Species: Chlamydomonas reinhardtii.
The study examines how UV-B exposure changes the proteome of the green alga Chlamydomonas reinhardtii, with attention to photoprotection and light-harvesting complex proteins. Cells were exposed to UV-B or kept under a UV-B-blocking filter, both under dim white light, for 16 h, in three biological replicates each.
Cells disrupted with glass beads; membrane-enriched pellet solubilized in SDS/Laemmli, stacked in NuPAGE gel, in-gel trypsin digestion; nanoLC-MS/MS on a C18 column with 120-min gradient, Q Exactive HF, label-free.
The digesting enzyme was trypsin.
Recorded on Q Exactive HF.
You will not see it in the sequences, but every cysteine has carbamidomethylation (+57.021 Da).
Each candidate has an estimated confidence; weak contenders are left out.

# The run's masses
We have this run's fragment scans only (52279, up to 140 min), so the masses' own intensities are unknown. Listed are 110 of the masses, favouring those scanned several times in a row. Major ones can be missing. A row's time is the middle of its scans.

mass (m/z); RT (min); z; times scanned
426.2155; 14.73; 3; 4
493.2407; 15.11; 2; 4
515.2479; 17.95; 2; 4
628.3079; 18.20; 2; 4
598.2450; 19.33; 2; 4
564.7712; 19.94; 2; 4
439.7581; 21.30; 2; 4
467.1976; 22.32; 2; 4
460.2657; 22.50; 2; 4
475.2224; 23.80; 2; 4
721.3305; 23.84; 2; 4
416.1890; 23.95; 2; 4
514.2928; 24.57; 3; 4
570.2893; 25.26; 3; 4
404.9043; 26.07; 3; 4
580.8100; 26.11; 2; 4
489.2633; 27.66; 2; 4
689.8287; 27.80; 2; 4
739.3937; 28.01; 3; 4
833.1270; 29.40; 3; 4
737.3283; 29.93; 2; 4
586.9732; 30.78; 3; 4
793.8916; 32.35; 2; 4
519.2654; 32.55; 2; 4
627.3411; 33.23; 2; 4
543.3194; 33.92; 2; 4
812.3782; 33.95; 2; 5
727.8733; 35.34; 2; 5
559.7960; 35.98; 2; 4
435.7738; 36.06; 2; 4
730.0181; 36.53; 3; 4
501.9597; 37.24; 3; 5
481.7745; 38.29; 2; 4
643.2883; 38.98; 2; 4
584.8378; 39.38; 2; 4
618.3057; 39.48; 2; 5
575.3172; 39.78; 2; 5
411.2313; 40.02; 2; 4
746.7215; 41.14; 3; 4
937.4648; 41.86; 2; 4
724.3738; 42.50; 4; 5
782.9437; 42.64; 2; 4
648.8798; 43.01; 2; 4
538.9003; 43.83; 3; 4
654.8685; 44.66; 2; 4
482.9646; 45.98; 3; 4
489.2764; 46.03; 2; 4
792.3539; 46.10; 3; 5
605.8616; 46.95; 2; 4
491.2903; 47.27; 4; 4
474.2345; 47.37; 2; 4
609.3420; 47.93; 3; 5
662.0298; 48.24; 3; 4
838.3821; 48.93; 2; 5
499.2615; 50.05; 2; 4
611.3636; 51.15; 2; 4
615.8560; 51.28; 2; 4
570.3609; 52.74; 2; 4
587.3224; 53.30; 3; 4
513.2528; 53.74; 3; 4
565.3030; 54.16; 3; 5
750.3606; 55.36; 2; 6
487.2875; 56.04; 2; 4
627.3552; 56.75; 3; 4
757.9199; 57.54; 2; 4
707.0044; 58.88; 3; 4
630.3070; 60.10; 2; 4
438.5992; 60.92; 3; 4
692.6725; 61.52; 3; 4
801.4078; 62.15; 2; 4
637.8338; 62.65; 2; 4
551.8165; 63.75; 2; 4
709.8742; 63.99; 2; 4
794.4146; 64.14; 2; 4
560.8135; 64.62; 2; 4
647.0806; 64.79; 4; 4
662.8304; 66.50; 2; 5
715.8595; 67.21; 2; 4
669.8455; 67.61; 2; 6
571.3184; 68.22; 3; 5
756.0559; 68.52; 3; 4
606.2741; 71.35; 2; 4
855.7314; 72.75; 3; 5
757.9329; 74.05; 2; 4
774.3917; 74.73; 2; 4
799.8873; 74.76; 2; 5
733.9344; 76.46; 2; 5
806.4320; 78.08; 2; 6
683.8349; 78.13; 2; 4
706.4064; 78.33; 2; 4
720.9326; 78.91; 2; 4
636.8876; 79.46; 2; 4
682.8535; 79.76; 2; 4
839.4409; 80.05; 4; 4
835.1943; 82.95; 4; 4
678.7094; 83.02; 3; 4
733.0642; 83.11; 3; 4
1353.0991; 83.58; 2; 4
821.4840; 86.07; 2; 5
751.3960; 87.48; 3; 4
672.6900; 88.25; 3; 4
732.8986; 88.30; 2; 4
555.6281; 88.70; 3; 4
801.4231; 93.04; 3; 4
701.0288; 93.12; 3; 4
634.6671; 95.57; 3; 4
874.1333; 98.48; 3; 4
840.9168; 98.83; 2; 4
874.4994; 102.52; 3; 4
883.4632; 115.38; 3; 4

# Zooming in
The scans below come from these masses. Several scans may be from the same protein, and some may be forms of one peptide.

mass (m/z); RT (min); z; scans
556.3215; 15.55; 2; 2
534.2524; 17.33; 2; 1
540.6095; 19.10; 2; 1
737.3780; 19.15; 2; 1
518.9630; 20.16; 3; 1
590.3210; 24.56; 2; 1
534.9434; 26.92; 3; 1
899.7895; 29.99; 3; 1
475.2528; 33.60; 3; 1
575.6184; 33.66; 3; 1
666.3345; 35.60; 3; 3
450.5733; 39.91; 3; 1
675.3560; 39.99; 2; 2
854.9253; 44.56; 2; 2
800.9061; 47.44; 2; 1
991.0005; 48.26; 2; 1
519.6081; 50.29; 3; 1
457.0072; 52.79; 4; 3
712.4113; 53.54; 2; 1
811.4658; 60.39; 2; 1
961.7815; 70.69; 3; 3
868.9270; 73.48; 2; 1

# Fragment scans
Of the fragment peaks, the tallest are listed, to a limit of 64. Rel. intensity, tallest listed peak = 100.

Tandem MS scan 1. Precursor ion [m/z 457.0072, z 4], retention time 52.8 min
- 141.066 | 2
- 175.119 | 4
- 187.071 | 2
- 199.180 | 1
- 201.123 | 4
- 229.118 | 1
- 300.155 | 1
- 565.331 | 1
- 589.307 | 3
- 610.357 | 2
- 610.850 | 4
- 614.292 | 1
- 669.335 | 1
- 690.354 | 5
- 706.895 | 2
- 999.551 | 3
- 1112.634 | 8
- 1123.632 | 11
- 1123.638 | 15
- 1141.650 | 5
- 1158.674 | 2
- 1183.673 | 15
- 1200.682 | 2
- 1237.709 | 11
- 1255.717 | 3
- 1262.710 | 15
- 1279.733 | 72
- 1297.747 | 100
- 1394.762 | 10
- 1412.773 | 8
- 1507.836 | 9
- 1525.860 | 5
ID: ADILDPALLRPGRFDR (highly likely, 90%)
Source protein: AAA+ ATPase domain-containing protein (CHLRE_17g720050v5, A8J6C7)
Assignments: 175.119 (y_1), 187.071 (b_2), 201.123 (int. DI-CO), 229.118 (int. DI), 300.155 (b_3), 565.331 (y_9(2+)), 706.895 (y_12(2+)), 999.551 (y_8-NH3), 1112.634 (y_9-NH3), 1183.673 (y_10-NH3), 1279.733 (y_11-H2O), 1297.747 (y_11), 1394.762 (y_12-H2O), 1412.773 (y_12), 1507.836 (y_13-H2O), 1525.860 (y_13)

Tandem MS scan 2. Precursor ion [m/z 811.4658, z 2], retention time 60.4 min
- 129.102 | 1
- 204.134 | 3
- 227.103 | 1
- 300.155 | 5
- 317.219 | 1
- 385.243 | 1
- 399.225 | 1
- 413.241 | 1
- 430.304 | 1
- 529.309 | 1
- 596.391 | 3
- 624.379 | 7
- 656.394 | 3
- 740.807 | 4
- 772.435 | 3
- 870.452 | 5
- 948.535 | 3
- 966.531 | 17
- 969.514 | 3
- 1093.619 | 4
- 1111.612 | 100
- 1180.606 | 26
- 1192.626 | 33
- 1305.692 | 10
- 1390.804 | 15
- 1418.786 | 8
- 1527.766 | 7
ID: [+27.9949]-VRVQLPGTSPELLGK (less likely, 25%)
Source protein: AAA+ ATPase domain-containing protein (CHLRE_17g720050v5, A8J6C7), if the peptide is right
Assignments: 129.102 (y_1-H2O), 204.134 (y_2), 317.219 (y_3), 430.304 (y_4), 624.379 (b_5), 656.394 (y_6), 948.535 (b_9-H2O), 966.531 (b_9), 1093.619 (y_11-H2O), 1111.612 (y_11), 1192.626 (b_11), 1305.692 (b_12), 1390.804 (a_13), 1418.786 (b_13)

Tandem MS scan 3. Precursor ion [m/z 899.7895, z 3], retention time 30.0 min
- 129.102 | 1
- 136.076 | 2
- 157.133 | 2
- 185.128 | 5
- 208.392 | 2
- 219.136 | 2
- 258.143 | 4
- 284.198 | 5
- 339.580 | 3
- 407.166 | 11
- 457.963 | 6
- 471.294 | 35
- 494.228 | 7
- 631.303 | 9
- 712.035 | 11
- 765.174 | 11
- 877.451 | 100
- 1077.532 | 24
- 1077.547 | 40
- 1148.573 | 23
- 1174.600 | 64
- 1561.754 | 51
ID: ALVAYHEVGHAICGTLQPGHDPVQK (highly likely, 90%)
Source protein: AAA+ ATPase domain-containing protein (CHLRE_17g720050v5, A8J6C7)
Assignments: 129.102 (y_1-H2O), 136.076 (Imm-Y), 157.133 (a_2), 185.128 (b_2), 258.143 (y_2-NH3), 284.198 (b_3), 407.166 (int. PGHD), 471.294 (y_4), 877.451 (y_8), 1077.547 (b_10), 1148.573 (b_11), 1561.754 (b_15-H2O)

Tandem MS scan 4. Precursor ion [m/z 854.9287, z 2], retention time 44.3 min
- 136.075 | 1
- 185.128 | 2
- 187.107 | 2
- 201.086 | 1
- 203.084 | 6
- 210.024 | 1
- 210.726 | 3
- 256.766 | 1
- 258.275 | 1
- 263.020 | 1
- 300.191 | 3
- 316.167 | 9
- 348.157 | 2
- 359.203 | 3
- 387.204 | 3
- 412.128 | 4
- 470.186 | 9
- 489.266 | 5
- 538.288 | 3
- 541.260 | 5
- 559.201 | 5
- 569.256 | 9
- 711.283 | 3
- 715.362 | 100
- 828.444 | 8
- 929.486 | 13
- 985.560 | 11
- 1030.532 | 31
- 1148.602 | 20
ID: AMLAEYTTIPEENVK (almost certain, 99%)
Source protein: AAA+ ATPase domain-containing protein (CHLRE_17g720050v5, A8J6C7)
Assignments: 136.075 (Imm-Y), 185.128 (int. LA), 201.086 (int. AE), 203.084 (b_2), 316.167 (b_3), 387.204 (b_4), 470.186 (int. PEEN), 489.266 (y_4), 569.256 (int. PEENV), 715.362 (y_6), 828.444 (y_7), 929.486 (y_8), 1030.532 (y_9)

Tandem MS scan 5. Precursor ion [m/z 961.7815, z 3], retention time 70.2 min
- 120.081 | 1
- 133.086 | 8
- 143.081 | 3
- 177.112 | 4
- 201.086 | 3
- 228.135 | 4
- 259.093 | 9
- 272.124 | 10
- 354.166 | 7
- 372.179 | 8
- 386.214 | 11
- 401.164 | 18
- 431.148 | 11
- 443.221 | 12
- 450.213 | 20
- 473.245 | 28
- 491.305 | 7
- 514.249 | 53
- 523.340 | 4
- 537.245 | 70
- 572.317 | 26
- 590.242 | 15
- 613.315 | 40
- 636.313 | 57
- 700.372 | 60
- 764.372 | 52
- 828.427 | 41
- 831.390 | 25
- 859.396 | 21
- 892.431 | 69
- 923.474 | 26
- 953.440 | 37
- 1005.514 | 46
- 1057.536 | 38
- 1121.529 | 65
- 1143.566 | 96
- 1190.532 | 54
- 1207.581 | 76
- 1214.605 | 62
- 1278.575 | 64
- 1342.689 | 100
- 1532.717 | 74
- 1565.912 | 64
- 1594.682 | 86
ID: AAEELVFGEDEVTSGAASDLQQVSGM[+15.9949]AR (highly likely, 90%)
Source protein: AAA+ ATPase domain-containing protein (CHLRE_17g720050v5, A8J6C7)
Assignments: 120.081 (Imm-F), 143.081 (b_2), 272.124 (b_3), 354.166 (int. EEL-H2O), 372.179 (int. EEL), 386.214 (y_4-CH4SO), 401.164 (b_4), 450.213 (y_4), 473.245 (y_5-CH4SO), 514.249 (b_5), 537.245 (y_5), 572.317 (y_6-CH4SO), 613.315 (b_6), 636.313 (y_6), 700.372 (y_7-CH4SO), 764.372 (y_7), 828.427 (y_8-CH4SO), 892.431 (y_8), 1005.514 (y_9), 1207.581 (y_11), 1214.605 (y_12-CH4SO)

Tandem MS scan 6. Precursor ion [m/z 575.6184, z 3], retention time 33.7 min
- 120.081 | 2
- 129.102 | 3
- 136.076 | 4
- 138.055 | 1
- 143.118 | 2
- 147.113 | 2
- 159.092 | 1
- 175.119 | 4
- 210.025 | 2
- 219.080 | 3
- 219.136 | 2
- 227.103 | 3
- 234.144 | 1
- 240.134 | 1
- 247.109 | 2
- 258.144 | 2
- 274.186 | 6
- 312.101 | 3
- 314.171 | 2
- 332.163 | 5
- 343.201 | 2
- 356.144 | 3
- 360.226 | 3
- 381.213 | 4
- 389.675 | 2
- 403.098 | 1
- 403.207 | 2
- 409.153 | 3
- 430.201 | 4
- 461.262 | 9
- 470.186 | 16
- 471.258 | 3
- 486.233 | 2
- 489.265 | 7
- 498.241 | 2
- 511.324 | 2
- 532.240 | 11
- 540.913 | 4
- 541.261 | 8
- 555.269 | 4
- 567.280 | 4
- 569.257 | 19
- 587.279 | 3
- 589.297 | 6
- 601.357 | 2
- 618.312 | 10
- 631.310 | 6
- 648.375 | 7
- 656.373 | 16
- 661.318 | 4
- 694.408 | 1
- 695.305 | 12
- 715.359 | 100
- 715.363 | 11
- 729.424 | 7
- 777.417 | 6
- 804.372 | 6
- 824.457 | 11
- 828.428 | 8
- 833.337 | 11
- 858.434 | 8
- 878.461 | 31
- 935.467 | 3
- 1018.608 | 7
Relative to scan 4, this peptide measures about 15.99 Da heavier. Recurring here: scan 4's y_4 and y_6. Moved by the same mass: scan 4's b_2 to 219.080, b_3 to 332.163.
ID: AM[+15.9949]LAEYTTIPEENVK (almost certain, 99%)
Source protein: AAA+ ATPase domain-containing protein (CHLRE_17g720050v5, A8J6C7)
Assignments: 129.102 (y_1-H2O), 136.076 (Imm-Y), 147.113 (y_1), 219.080 (b_2), 332.163 (b_3), 343.201 (y_3-NH3), 360.226 (y_3), 403.207 (b_4), 471.258 (y_4-H2O), 489.265 (y_4), 532.240 (b_5), 618.312 (y_5), 631.310 (b_6-CH4SO), 695.305 (b_6), 715.363 (y_6)
Likely interfering peptide: RDDVTVTAHNLLDVR/3 at m/z 575.31, with 175.119 (y_1), 274.186 (y_2), 486.233 (b_4), 587.279 (b_5), 729.424 (y_6), 858.434 (b_8)

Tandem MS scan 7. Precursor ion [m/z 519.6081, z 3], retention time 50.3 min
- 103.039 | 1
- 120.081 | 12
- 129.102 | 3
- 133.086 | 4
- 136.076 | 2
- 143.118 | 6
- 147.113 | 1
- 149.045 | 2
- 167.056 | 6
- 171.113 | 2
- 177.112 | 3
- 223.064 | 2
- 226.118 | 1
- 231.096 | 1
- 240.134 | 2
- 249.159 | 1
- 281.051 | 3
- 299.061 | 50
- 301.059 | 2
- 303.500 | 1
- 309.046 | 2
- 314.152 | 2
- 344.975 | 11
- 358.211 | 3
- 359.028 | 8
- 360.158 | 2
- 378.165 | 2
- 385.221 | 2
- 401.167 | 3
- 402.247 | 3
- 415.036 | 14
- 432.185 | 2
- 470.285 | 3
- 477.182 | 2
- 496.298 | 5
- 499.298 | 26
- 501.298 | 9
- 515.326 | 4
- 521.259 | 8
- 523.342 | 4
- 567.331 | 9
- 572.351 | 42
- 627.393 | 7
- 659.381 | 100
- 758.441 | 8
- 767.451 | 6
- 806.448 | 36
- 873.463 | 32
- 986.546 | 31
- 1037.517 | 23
ID: GLDDGLLDMKPGGIR (almost certain, 99%)
Source protein: peptidylprolyl isomerase (CHLRE_12g530300v5, A8IW09)
Assignments: 143.118 (a_2), 171.113 (b_2), 360.158 (int. LDM), 385.221 (y_4-NH3), 401.167 (b_4), 402.247 (y_4), 499.298 (y_5), 627.393 (y_6), 758.441 (y_7), 873.463 (y_8), 986.546 (y_9)

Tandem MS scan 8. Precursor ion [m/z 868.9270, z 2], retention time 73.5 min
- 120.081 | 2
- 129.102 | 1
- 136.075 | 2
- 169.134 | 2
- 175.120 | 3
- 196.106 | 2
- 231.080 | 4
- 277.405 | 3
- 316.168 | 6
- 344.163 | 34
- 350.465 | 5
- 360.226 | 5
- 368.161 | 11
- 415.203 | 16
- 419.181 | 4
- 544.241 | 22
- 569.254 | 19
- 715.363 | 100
ID: [+27.9949]-AMLAEYTTIPEENVK (about even, 40%)
Source protein: AAA+ ATPase domain-containing protein (CHLRE_17g720050v5, A8J6C7), if the peptide is right
Assignments: 129.102 (y_1-H2O), 136.075 (Imm-Y), 231.080 (b_2), 316.168 (a_3), 344.163 (b_3), 360.226 (y_3), 415.203 (b_4), 544.241 (b_5), 569.254 (int. PEENV), 715.363 (y_6)

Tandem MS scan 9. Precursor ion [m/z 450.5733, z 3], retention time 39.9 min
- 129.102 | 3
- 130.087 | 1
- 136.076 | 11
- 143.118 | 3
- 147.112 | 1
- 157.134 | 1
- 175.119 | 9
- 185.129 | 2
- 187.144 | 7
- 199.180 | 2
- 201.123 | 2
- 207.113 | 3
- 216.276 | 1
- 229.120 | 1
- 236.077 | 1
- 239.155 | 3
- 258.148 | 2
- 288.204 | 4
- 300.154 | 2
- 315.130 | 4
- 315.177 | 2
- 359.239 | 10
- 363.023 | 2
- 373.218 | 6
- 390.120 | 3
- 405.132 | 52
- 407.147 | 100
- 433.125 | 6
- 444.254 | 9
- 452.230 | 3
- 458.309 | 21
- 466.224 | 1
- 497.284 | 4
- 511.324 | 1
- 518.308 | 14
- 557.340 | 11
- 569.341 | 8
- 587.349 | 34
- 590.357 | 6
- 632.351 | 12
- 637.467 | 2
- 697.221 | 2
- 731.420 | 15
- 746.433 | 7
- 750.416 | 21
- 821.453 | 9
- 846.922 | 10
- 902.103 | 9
ID: TIADQAYEVALR (almost certain, 99%)
Source protein: AAA+ ATPase domain-containing protein (CHLRE_17g720050v5, A8J6C7)
Assignments: 136.076 (Imm-Y), 175.119 (y_1), 187.144 (a_2), 288.204 (y_2), 300.154 (int. IAD), 315.130 (int. ADQ), 359.239 (y_3), 458.309 (y_4), 569.341 (y_5-H2O), 587.349 (y_5), 750.416 (y_6), 821.453 (y_7)

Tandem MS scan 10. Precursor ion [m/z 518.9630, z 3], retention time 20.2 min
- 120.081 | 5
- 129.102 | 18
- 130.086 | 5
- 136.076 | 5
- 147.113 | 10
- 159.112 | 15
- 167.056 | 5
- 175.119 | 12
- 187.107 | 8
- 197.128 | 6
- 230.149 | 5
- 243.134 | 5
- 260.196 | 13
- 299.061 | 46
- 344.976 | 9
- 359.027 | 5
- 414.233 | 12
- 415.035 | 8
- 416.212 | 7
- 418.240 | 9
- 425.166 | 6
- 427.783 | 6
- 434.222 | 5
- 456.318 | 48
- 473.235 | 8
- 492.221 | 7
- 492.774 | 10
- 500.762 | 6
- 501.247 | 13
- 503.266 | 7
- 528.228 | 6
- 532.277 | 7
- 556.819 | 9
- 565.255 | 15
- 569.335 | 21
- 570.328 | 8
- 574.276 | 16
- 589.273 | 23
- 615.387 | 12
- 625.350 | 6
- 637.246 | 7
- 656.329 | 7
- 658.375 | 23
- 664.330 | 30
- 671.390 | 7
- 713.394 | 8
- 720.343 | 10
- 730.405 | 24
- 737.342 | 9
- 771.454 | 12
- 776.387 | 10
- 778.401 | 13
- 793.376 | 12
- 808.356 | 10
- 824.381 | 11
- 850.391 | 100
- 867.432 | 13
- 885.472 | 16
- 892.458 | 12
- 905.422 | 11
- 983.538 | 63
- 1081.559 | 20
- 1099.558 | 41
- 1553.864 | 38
ID: [+27.9949]-SVTKKPDLSDPVLK (more likely than not, 65%) / SVT[+27.9949]KKPDLSDPVLK (less likely, 15%) / SVTKK[+27.9949]PDLSDPVLK (less likely, 5%)
Same sequence; the site is what is uncertain.
Source protein: Cytochrome b6-f complex subunit 4 (petD, P23230)
Assignments, assuming the first: 129.102 (y_1-H2O), 130.086 (y_1-NH3), 147.113 (y_1), 187.107 (a_2), 260.196 (y_2), 456.318 (y_4), 492.774 (b_9(2+)), 528.228 (int. PDLSD), 658.375 (y_6), 771.454 (y_7), 983.538 (y_9), 1081.559 (b_10-H2O), 1099.558 (b_10)

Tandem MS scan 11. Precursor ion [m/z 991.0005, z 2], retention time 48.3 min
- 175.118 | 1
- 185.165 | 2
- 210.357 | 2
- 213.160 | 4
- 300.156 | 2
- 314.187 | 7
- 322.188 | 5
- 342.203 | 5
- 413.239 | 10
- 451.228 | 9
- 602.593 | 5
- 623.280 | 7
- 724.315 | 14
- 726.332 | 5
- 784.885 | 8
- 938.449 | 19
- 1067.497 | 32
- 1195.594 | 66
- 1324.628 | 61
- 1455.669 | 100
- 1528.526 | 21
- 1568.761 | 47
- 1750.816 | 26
ID: IVEALMEKETLTGDEFR (almost certain, 99%)
Source protein: AAA+ ATPase domain-containing protein (CHLRE_17g720050v5, A8J6C7)
Assignments: 175.118 (y_1), 185.165 (a_2), 213.160 (b_2), 300.156 (int. VEA), 322.188 (y_2), 342.203 (b_3), 413.239 (b_4), 451.228 (y_3), 623.280 (y_5), 724.315 (y_6), 784.885 (y_13(2+)), 938.449 (y_8), 1067.497 (y_9), 1195.594 (y_10), 1324.628 (y_11), 1455.669 (y_12), 1568.761 (y_13), 1750.816 (y_15-H2O)

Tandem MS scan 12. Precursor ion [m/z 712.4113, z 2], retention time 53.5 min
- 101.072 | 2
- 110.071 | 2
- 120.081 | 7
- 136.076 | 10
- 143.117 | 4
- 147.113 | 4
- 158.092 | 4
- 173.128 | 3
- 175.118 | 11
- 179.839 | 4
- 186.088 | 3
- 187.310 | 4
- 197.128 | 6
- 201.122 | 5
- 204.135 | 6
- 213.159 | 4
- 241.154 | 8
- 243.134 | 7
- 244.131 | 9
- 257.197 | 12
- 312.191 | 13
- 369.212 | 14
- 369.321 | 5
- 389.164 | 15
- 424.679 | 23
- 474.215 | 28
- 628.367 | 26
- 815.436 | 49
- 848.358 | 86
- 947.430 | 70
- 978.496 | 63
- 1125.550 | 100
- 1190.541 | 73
ID: [+27.9949]-IVAGLEGKPLVDGK (about even, 40%)
Source protein: AAA+ ATPase domain-containing protein (CHLRE_17g720050v5, A8J6C7), if the peptide is right
Assignments: 147.113 (y_1), 204.135 (y_2), 213.159 (a_2), 241.154 (b_2), 312.191 (b_3), 369.212 (b_4), 628.367 (y_6)

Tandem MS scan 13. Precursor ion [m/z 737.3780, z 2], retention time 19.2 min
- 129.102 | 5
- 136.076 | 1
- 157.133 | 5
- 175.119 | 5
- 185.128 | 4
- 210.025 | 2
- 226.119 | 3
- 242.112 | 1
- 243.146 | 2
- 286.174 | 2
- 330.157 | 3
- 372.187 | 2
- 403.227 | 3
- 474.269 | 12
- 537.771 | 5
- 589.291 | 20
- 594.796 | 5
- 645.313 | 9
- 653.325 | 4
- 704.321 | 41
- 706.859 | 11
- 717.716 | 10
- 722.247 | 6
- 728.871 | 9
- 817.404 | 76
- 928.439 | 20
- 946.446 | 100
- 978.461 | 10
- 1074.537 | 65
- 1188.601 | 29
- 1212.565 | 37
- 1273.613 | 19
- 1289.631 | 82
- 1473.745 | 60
ID: AITNKEIDDAIDR (almost certain, 99%)
Source protein: AAA+ ATPase domain-containing protein (CHLRE_17g720050v5, A8J6C7)
Assignments: 157.133 (a_2), 175.119 (y_1), 185.128 (b_2), 243.146 (int. NK), 286.174 (b_3), 372.187 (int. NKE), 403.227 (y_3), 474.269 (y_4), 537.771 (y_9(2+)), 589.291 (y_5), 594.796 (y_10(2+)), 645.313 (y_11(2+)), 704.321 (y_6), 728.871 (precursor-NH3(2+)), 817.404 (y_7), 928.439 (y_8-H2O), 946.446 (y_8), 1074.537 (y_9), 1188.601 (y_10), 1289.631 (y_11), 1473.745 (precursor)

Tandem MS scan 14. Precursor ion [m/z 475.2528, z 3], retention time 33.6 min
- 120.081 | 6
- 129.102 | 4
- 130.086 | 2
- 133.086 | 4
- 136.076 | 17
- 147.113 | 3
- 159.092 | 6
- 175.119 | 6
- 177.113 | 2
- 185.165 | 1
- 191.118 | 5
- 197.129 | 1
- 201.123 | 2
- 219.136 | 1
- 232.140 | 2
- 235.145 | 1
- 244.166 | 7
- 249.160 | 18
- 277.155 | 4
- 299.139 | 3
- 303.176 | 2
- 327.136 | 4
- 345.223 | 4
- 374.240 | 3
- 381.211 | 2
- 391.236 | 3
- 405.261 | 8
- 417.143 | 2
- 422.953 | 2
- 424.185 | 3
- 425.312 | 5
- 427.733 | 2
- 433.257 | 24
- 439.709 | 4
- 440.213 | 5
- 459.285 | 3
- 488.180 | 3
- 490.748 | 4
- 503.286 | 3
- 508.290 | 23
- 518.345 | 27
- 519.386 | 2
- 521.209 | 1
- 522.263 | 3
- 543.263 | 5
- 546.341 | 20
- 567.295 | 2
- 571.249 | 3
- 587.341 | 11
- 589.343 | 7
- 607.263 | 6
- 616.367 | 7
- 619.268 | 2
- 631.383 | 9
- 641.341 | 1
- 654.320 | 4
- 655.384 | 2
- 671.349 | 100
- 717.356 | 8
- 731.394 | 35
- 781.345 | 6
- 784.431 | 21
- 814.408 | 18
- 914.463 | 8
ID: RLYIPGDM[+15.9949]AFPK (almost certain, 99%)
Source protein: peptidylprolyl isomerase (CHLRE_12g530300v5, A8IW09)
Assignments: 120.081 (Imm-F), 129.102 (y_1-H2O), 130.086 (y_1-NH3), 136.076 (Imm-Y), 147.113 (y_1), 244.166 (y_2), 391.236 (y_3), 405.261 (a_3), 433.257 (b_3), 439.709 (y_8(2+)), 518.345 (a_4), 546.341 (b_4), 717.356 (y_7-CH4SO), 814.408 (y_8-CH4SO)
Likely interfering peptide: AFDLEGGLK/2 at m/z 475.25, with 374.240 (y_4), 503.286 (y_5), 616.367 (y_6), 731.394 (y_7)

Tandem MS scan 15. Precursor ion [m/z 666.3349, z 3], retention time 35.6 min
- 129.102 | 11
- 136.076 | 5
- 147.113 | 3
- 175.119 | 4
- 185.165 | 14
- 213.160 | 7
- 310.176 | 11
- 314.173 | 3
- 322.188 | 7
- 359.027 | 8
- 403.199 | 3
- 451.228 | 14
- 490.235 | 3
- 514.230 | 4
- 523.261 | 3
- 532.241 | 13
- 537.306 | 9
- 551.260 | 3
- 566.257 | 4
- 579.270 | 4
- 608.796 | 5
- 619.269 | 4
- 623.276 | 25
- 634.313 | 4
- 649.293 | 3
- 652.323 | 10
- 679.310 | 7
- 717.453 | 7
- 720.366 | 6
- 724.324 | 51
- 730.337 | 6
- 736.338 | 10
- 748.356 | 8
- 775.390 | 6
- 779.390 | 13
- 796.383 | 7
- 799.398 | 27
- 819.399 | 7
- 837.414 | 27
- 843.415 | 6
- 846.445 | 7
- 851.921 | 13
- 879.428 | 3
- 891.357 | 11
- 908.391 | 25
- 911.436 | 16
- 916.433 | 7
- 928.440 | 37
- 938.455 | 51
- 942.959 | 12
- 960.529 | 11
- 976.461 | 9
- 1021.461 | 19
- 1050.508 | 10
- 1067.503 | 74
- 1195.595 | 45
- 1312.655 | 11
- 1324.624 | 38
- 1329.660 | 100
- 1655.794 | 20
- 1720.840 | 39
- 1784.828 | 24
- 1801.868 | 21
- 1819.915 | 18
Against scan 11, the neutral mass is about 16.00 Da heavier. The peaks in common include that scan's y_2, y_3, y_5, y_6, y_8, y_9, y_10 and y_11.
ID: IVEALM[+15.9949]EKETLTGDEFR (almost certain, 99%)
Source protein: AAA+ ATPase domain-containing protein (CHLRE_17g720050v5, A8J6C7)
Assignments: 175.119 (y_1), 185.165 (a_2), 213.160 (b_2), 314.173 (int. EAL), 322.188 (y_2), 451.228 (y_3), 566.257 (y_4), 623.276 (y_5), 724.324 (y_6), 736.338 (y_12(2+)), 819.399 (y_7-H2O), 837.414 (y_7), 938.455 (y_8), 1067.503 (y_9), 1195.595 (y_10), 1324.624 (y_11), 1655.794 (y_14), 1720.840 (y_15-CH4SO), 1784.828 (y_15), 1819.915 (y_16-CH4SO)

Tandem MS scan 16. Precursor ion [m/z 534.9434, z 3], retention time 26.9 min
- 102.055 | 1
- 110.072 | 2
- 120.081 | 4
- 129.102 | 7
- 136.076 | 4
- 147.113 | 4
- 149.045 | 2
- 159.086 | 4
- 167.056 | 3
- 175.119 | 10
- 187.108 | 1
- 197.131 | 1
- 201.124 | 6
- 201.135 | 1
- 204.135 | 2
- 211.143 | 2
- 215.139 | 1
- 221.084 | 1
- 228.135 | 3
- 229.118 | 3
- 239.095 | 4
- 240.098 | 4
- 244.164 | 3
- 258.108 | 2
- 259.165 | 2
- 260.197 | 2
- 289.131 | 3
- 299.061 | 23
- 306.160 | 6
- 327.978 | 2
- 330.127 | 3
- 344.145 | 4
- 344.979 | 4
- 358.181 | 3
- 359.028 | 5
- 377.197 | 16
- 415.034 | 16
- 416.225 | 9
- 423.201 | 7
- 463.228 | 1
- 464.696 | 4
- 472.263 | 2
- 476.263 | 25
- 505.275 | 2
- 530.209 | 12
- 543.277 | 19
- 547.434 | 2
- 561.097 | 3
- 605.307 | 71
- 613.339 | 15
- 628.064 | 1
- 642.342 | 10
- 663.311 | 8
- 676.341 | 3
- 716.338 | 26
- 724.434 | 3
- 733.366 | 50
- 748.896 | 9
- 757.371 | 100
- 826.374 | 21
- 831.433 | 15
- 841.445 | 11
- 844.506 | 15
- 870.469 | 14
ID: KVAEDVDLQEVAMR (almost certain, 99%)
Source protein: AAA+ ATPase domain-containing protein (CHLRE_17g720050v5, A8J6C7)
Assignments: 102.055 (Imm-E), 175.119 (y_1), 201.124 (int. DL-CO), 211.143 (b_2-NH3), 229.118 (int. DL), 240.098 (int. QE-H2O), 258.108 (int. QE), 289.131 (y_2-NH3), 306.160 (y_2), 330.127 (int. DVD), 344.145 (int. EDV), 358.181 (y_6-H2O(2+)), 377.197 (y_3), 476.263 (y_4), 543.277 (b_5), 605.307 (y_5), 642.342 (b_6), 716.338 (y_6-NH3), 733.366 (y_6), 757.371 (b_7)

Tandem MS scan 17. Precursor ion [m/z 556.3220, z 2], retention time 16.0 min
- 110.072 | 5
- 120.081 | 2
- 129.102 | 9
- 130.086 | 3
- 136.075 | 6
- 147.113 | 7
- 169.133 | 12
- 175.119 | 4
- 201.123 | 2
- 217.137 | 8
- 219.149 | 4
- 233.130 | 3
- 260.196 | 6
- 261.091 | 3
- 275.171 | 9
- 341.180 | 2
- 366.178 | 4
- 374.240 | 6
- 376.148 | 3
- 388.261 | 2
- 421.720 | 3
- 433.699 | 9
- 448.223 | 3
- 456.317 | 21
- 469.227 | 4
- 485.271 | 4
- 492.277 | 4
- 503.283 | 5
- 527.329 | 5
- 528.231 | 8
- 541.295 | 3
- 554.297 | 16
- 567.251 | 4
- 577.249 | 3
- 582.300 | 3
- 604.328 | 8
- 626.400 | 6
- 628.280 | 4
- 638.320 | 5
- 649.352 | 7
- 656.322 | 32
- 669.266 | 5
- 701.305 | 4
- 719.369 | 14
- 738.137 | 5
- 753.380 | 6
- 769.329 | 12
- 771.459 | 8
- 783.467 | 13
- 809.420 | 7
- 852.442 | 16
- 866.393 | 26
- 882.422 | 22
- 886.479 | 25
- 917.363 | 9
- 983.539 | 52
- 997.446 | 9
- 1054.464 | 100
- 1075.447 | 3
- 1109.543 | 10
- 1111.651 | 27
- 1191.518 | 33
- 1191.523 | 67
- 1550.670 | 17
ID: KPDLSDPVLK (almost certain, 99%)
Source protein: Cytochrome b6-f complex subunit 4 (petD, P23230)
Assignments: 129.102 (y_1-H2O), 130.086 (y_1-NH3), 147.113 (y_1), 260.196 (y_2), 341.180 (b_3), 456.317 (y_4), 492.277 (y_9(2+)), 528.231 (int. PDLSD), 541.295 (b_5), 638.320 (b_6-H2O), 656.322 (b_6), 753.380 (b_7), 771.459 (y_7), 852.442 (b_8), 886.479 (y_8), 983.539 (y_9)

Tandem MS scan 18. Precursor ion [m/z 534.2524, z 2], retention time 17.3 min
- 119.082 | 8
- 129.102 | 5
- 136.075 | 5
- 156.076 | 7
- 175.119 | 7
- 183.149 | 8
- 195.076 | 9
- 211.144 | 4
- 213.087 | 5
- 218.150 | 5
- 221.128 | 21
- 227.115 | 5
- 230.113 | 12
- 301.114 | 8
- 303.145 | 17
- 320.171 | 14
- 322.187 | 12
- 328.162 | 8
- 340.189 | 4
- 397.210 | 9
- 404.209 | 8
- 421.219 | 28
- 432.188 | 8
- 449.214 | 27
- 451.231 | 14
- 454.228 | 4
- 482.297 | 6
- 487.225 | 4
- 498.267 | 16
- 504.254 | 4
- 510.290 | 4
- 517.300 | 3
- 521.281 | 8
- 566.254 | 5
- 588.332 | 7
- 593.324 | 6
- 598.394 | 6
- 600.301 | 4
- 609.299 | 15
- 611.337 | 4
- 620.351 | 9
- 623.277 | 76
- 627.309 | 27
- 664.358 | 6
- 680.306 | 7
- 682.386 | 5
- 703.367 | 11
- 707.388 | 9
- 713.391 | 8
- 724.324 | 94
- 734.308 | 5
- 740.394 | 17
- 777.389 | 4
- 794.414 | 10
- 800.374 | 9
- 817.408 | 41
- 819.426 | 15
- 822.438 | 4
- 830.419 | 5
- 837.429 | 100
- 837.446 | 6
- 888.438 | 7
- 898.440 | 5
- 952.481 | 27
Relative to scan 11, the neutral mass is about 913.50 Da lighter. The peaks in common include scan 11's y_1, y_2, y_3, y_5 and y_6.
ID: ETLTGDEFR (almost certain, 99%)
Source protein: AAA+ ATPase domain-containing protein (CHLRE_17g720050v5, A8J6C7)
Assignments: 175.119 (y_1), 213.087 (b_2-H2O), 322.187 (y_2), 451.231 (y_3), 566.254 (y_4), 623.277 (y_5), 724.324 (y_6)
Likely interfering peptide: LGTSSVQFAR/2 at m/z 533.29, with 521.281 (y_4), 620.351 (y_5), 794.414 (y_7), 952.481 (y_9)

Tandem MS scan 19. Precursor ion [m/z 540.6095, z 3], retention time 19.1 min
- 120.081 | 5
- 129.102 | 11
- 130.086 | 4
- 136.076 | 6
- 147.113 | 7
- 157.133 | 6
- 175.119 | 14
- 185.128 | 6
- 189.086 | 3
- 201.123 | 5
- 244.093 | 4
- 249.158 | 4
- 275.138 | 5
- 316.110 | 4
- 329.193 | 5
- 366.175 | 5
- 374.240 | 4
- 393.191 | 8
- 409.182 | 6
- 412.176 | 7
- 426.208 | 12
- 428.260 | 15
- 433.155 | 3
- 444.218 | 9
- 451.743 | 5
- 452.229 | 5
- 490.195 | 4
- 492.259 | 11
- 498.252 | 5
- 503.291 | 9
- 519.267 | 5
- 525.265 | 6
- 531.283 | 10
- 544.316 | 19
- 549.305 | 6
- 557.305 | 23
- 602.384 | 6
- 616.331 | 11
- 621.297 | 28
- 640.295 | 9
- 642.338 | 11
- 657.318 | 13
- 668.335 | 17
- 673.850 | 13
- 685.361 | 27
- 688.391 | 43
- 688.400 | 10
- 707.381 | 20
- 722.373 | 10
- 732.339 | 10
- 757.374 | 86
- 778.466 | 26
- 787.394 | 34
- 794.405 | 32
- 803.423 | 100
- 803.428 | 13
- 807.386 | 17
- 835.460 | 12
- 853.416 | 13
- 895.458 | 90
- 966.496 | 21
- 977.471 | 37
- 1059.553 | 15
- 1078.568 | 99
ID: KVAEDVDLQEVAM[+15.9949]R as its M+1 isotope (highly likely, 90%)
Source protein: AAA+ ATPase domain-containing protein (CHLRE_17g720050v5, A8J6C7)
Assignments: 175.119 (y_1), 329.193 (y_3-CH4SO), 366.175 (y_6-H2O(2+)), 393.191 (y_3), 428.260 (y_4-CH4SO), 492.259 (y_4), 525.265 (b_5-H2O), 557.305 (y_5-CH4SO), 621.297 (y_5), 685.361 (y_6-CH4SO), 732.339 (y_6-NH3), 757.374 (b_7), 977.471 (y_8)

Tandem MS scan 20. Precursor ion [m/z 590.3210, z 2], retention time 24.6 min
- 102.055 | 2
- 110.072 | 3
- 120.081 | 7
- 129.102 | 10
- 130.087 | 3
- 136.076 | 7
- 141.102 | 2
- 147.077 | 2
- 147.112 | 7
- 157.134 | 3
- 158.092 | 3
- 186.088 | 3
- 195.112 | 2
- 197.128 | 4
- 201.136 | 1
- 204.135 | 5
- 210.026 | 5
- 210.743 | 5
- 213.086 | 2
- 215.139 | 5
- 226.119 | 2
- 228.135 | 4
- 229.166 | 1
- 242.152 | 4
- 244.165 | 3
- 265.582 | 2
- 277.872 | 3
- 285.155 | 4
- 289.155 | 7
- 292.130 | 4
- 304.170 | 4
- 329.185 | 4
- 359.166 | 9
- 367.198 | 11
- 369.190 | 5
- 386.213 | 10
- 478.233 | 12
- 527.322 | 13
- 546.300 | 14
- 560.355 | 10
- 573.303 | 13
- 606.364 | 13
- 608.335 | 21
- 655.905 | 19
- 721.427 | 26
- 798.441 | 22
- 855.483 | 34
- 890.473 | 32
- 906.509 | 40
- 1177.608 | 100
ID: SSVGQIIQYGK (almost certain, 99%)
Source protein: PDZ domain-containing protein (CHLRE_02g088400v5, A0A2K3E132)
Assignments: 129.102 (y_1-H2O), 130.087 (y_1-NH3), 136.076 (Imm-Y), 147.077 (a_2), 147.112 (y_1), 204.135 (y_2), 285.155 (int. VGQ), 367.198 (y_3), 478.233 (y_4-NH3), 608.335 (y_5), 721.427 (y_6), 906.509 (y_8)

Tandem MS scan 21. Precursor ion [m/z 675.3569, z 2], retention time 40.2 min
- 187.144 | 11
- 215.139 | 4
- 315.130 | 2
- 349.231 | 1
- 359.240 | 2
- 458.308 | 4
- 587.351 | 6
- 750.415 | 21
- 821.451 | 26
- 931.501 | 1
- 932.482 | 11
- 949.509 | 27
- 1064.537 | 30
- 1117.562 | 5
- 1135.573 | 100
Same neutral mass as scan 9, at another charge and at about the same time. The peaks in common include that scan's y_3, y_4, y_5, y_6 and y_7.
ID: TIADQAYEVALR (almost certain, 99%)
Source protein: AAA+ ATPase domain-containing protein (CHLRE_17g720050v5, A8J6C7)
Assignments: 187.144 (a_2), 215.139 (b_2), 315.130 (int. ADQ), 359.240 (y_3), 458.308 (y_4), 587.351 (y_5), 750.415 (y_6), 821.451 (y_7), 931.501 (y_8-H2O), 932.482 (y_8-NH3), 949.509 (y_8), 1064.537 (y_9), 1117.562 (y_10-H2O), 1135.573 (y_10)

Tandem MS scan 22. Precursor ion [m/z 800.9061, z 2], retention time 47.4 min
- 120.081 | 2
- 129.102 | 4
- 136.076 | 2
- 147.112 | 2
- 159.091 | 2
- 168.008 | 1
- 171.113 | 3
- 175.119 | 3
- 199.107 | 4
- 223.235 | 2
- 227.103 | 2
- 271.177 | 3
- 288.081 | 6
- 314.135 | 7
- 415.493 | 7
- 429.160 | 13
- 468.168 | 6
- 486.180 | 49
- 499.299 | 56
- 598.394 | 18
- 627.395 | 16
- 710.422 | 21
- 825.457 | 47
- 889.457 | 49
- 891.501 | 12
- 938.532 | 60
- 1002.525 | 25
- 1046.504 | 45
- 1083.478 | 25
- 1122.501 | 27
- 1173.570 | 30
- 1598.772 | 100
ID: [+27.9949]-GLDDGLLDM[+15.9949]KPGGIR (highly likely, 85%)
Source protein: peptidylprolyl isomerase (CHLRE_12g530300v5, A8IW09)
Assignments: 171.113 (a_2), 175.119 (y_1), 199.107 (b_2), 271.177 (y_2-NH3), 288.081 (int. DDG), 314.135 (b_3), 429.160 (b_4), 468.168 (b_5-H2O), 486.180 (b_5), 499.299 (y_5), 627.395 (y_6), 825.457 (y_8-CH4SO), 889.457 (y_8)

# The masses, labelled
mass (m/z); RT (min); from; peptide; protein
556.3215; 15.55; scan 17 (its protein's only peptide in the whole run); KPDLSDPVLK; petD (rests on one peptide)
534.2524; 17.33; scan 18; ETLTGDEFR; AAA+ ATPase domain-containing protein (A8J6C7)
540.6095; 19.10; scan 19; KVAEDVDLQEVAM[+15.9949]R as its M+1 isotope; AAA+ ATPase domain-containing protein (A8J6C7)
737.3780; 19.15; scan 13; AITNKEIDDAIDR; AAA+ ATPase domain-containing protein (A8J6C7)
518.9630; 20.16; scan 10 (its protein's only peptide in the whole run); [+27.9949]-SVTKKPDLSDPVLK (site uncertain); petD (rests on one peptide)
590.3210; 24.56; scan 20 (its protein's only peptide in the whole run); SSVGQIIQYGK; PDZ domain-containing protein (A0A2K3E132) (rests on one peptide)
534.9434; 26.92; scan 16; KVAEDVDLQEVAMR; AAA+ ATPase domain-containing protein (A8J6C7)
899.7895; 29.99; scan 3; ALVAYHEVGHAICGTLQPGHDPVQK; AAA+ ATPase domain-containing protein (A8J6C7)
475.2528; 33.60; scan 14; RLYIPGDM[+15.9949]AFPK; peptidylprolyl isomerase (A8IW09)
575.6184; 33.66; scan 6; AM[+15.9949]LAEYTTIPEENVK; AAA+ ATPase domain-containing protein (A8J6C7)
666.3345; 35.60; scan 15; IVEALM[+15.9949]EKETLTGDEFR; AAA+ ATPase domain-containing protein (A8J6C7)
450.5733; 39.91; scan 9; TIADQAYEVALR; AAA+ ATPase domain-containing protein (A8J6C7)
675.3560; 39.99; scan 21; TIADQAYEVALR; AAA+ ATPase domain-containing protein (A8J6C7)
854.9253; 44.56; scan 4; AMLAEYTTIPEENVK; AAA+ ATPase domain-containing protein (A8J6C7)
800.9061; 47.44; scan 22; [+27.9949]-GLDDGLLDM[+15.9949]KPGGIR; peptidylprolyl isomerase (A8IW09)
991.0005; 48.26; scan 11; IVEALMEKETLTGDEFR; AAA+ ATPase domain-containing protein (A8J6C7)
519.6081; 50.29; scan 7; GLDDGLLDMKPGGIR; peptidylprolyl isomerase (A8IW09)
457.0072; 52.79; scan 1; ADILDPALLRPGRFDR; AAA+ ATPase domain-containing protein (A8J6C7)
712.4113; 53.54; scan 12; [+27.9949]-IVAGLEGKPLVDGK (only a guess); AAA+ ATPase domain-containing protein (A8J6C7), if the peptide is right
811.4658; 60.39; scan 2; [+27.9949]-VRVQLPGTSPELLGK (only a guess); AAA+ ATPase domain-containing protein (A8J6C7), if the peptide is right
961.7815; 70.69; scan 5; AAEELVFGEDEVTSGAASDLQQVSGM[+15.9949]AR; AAA+ ATPase domain-containing protein (A8J6C7)
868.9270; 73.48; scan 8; [+27.9949]-AMLAEYTTIPEENVK (only a guess); AAA+ ATPase domain-containing protein (A8J6C7), if the peptide is right

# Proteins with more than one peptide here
- Scans 1, 3, 4, 5, 6, 9, 11, 13, 15, 16, 18, 19 and 21: 9 peptides of AAA+ ATPase domain-containing protein (CHLRE_17g720050v5, A8J6C7). These scans cover residues 364-379, 403-416, 443-455, 472-496, 537-564, 614-625 and 637-668 of its 689 residues. Scans 2, 8 and 12 may belong here too.
- Scans 7, 14 and 22: 2 peptides of peptidylprolyl isomerase (CHLRE_12g530300v5, A8IW09). These scans cover residues 149-175 of its 208 residues.
- Scans 10 and 17: 2 peptides of Cytochrome b6-f complex subunit 4 (petD, P23230). These scans cover residues 2-15 of its 160 residues.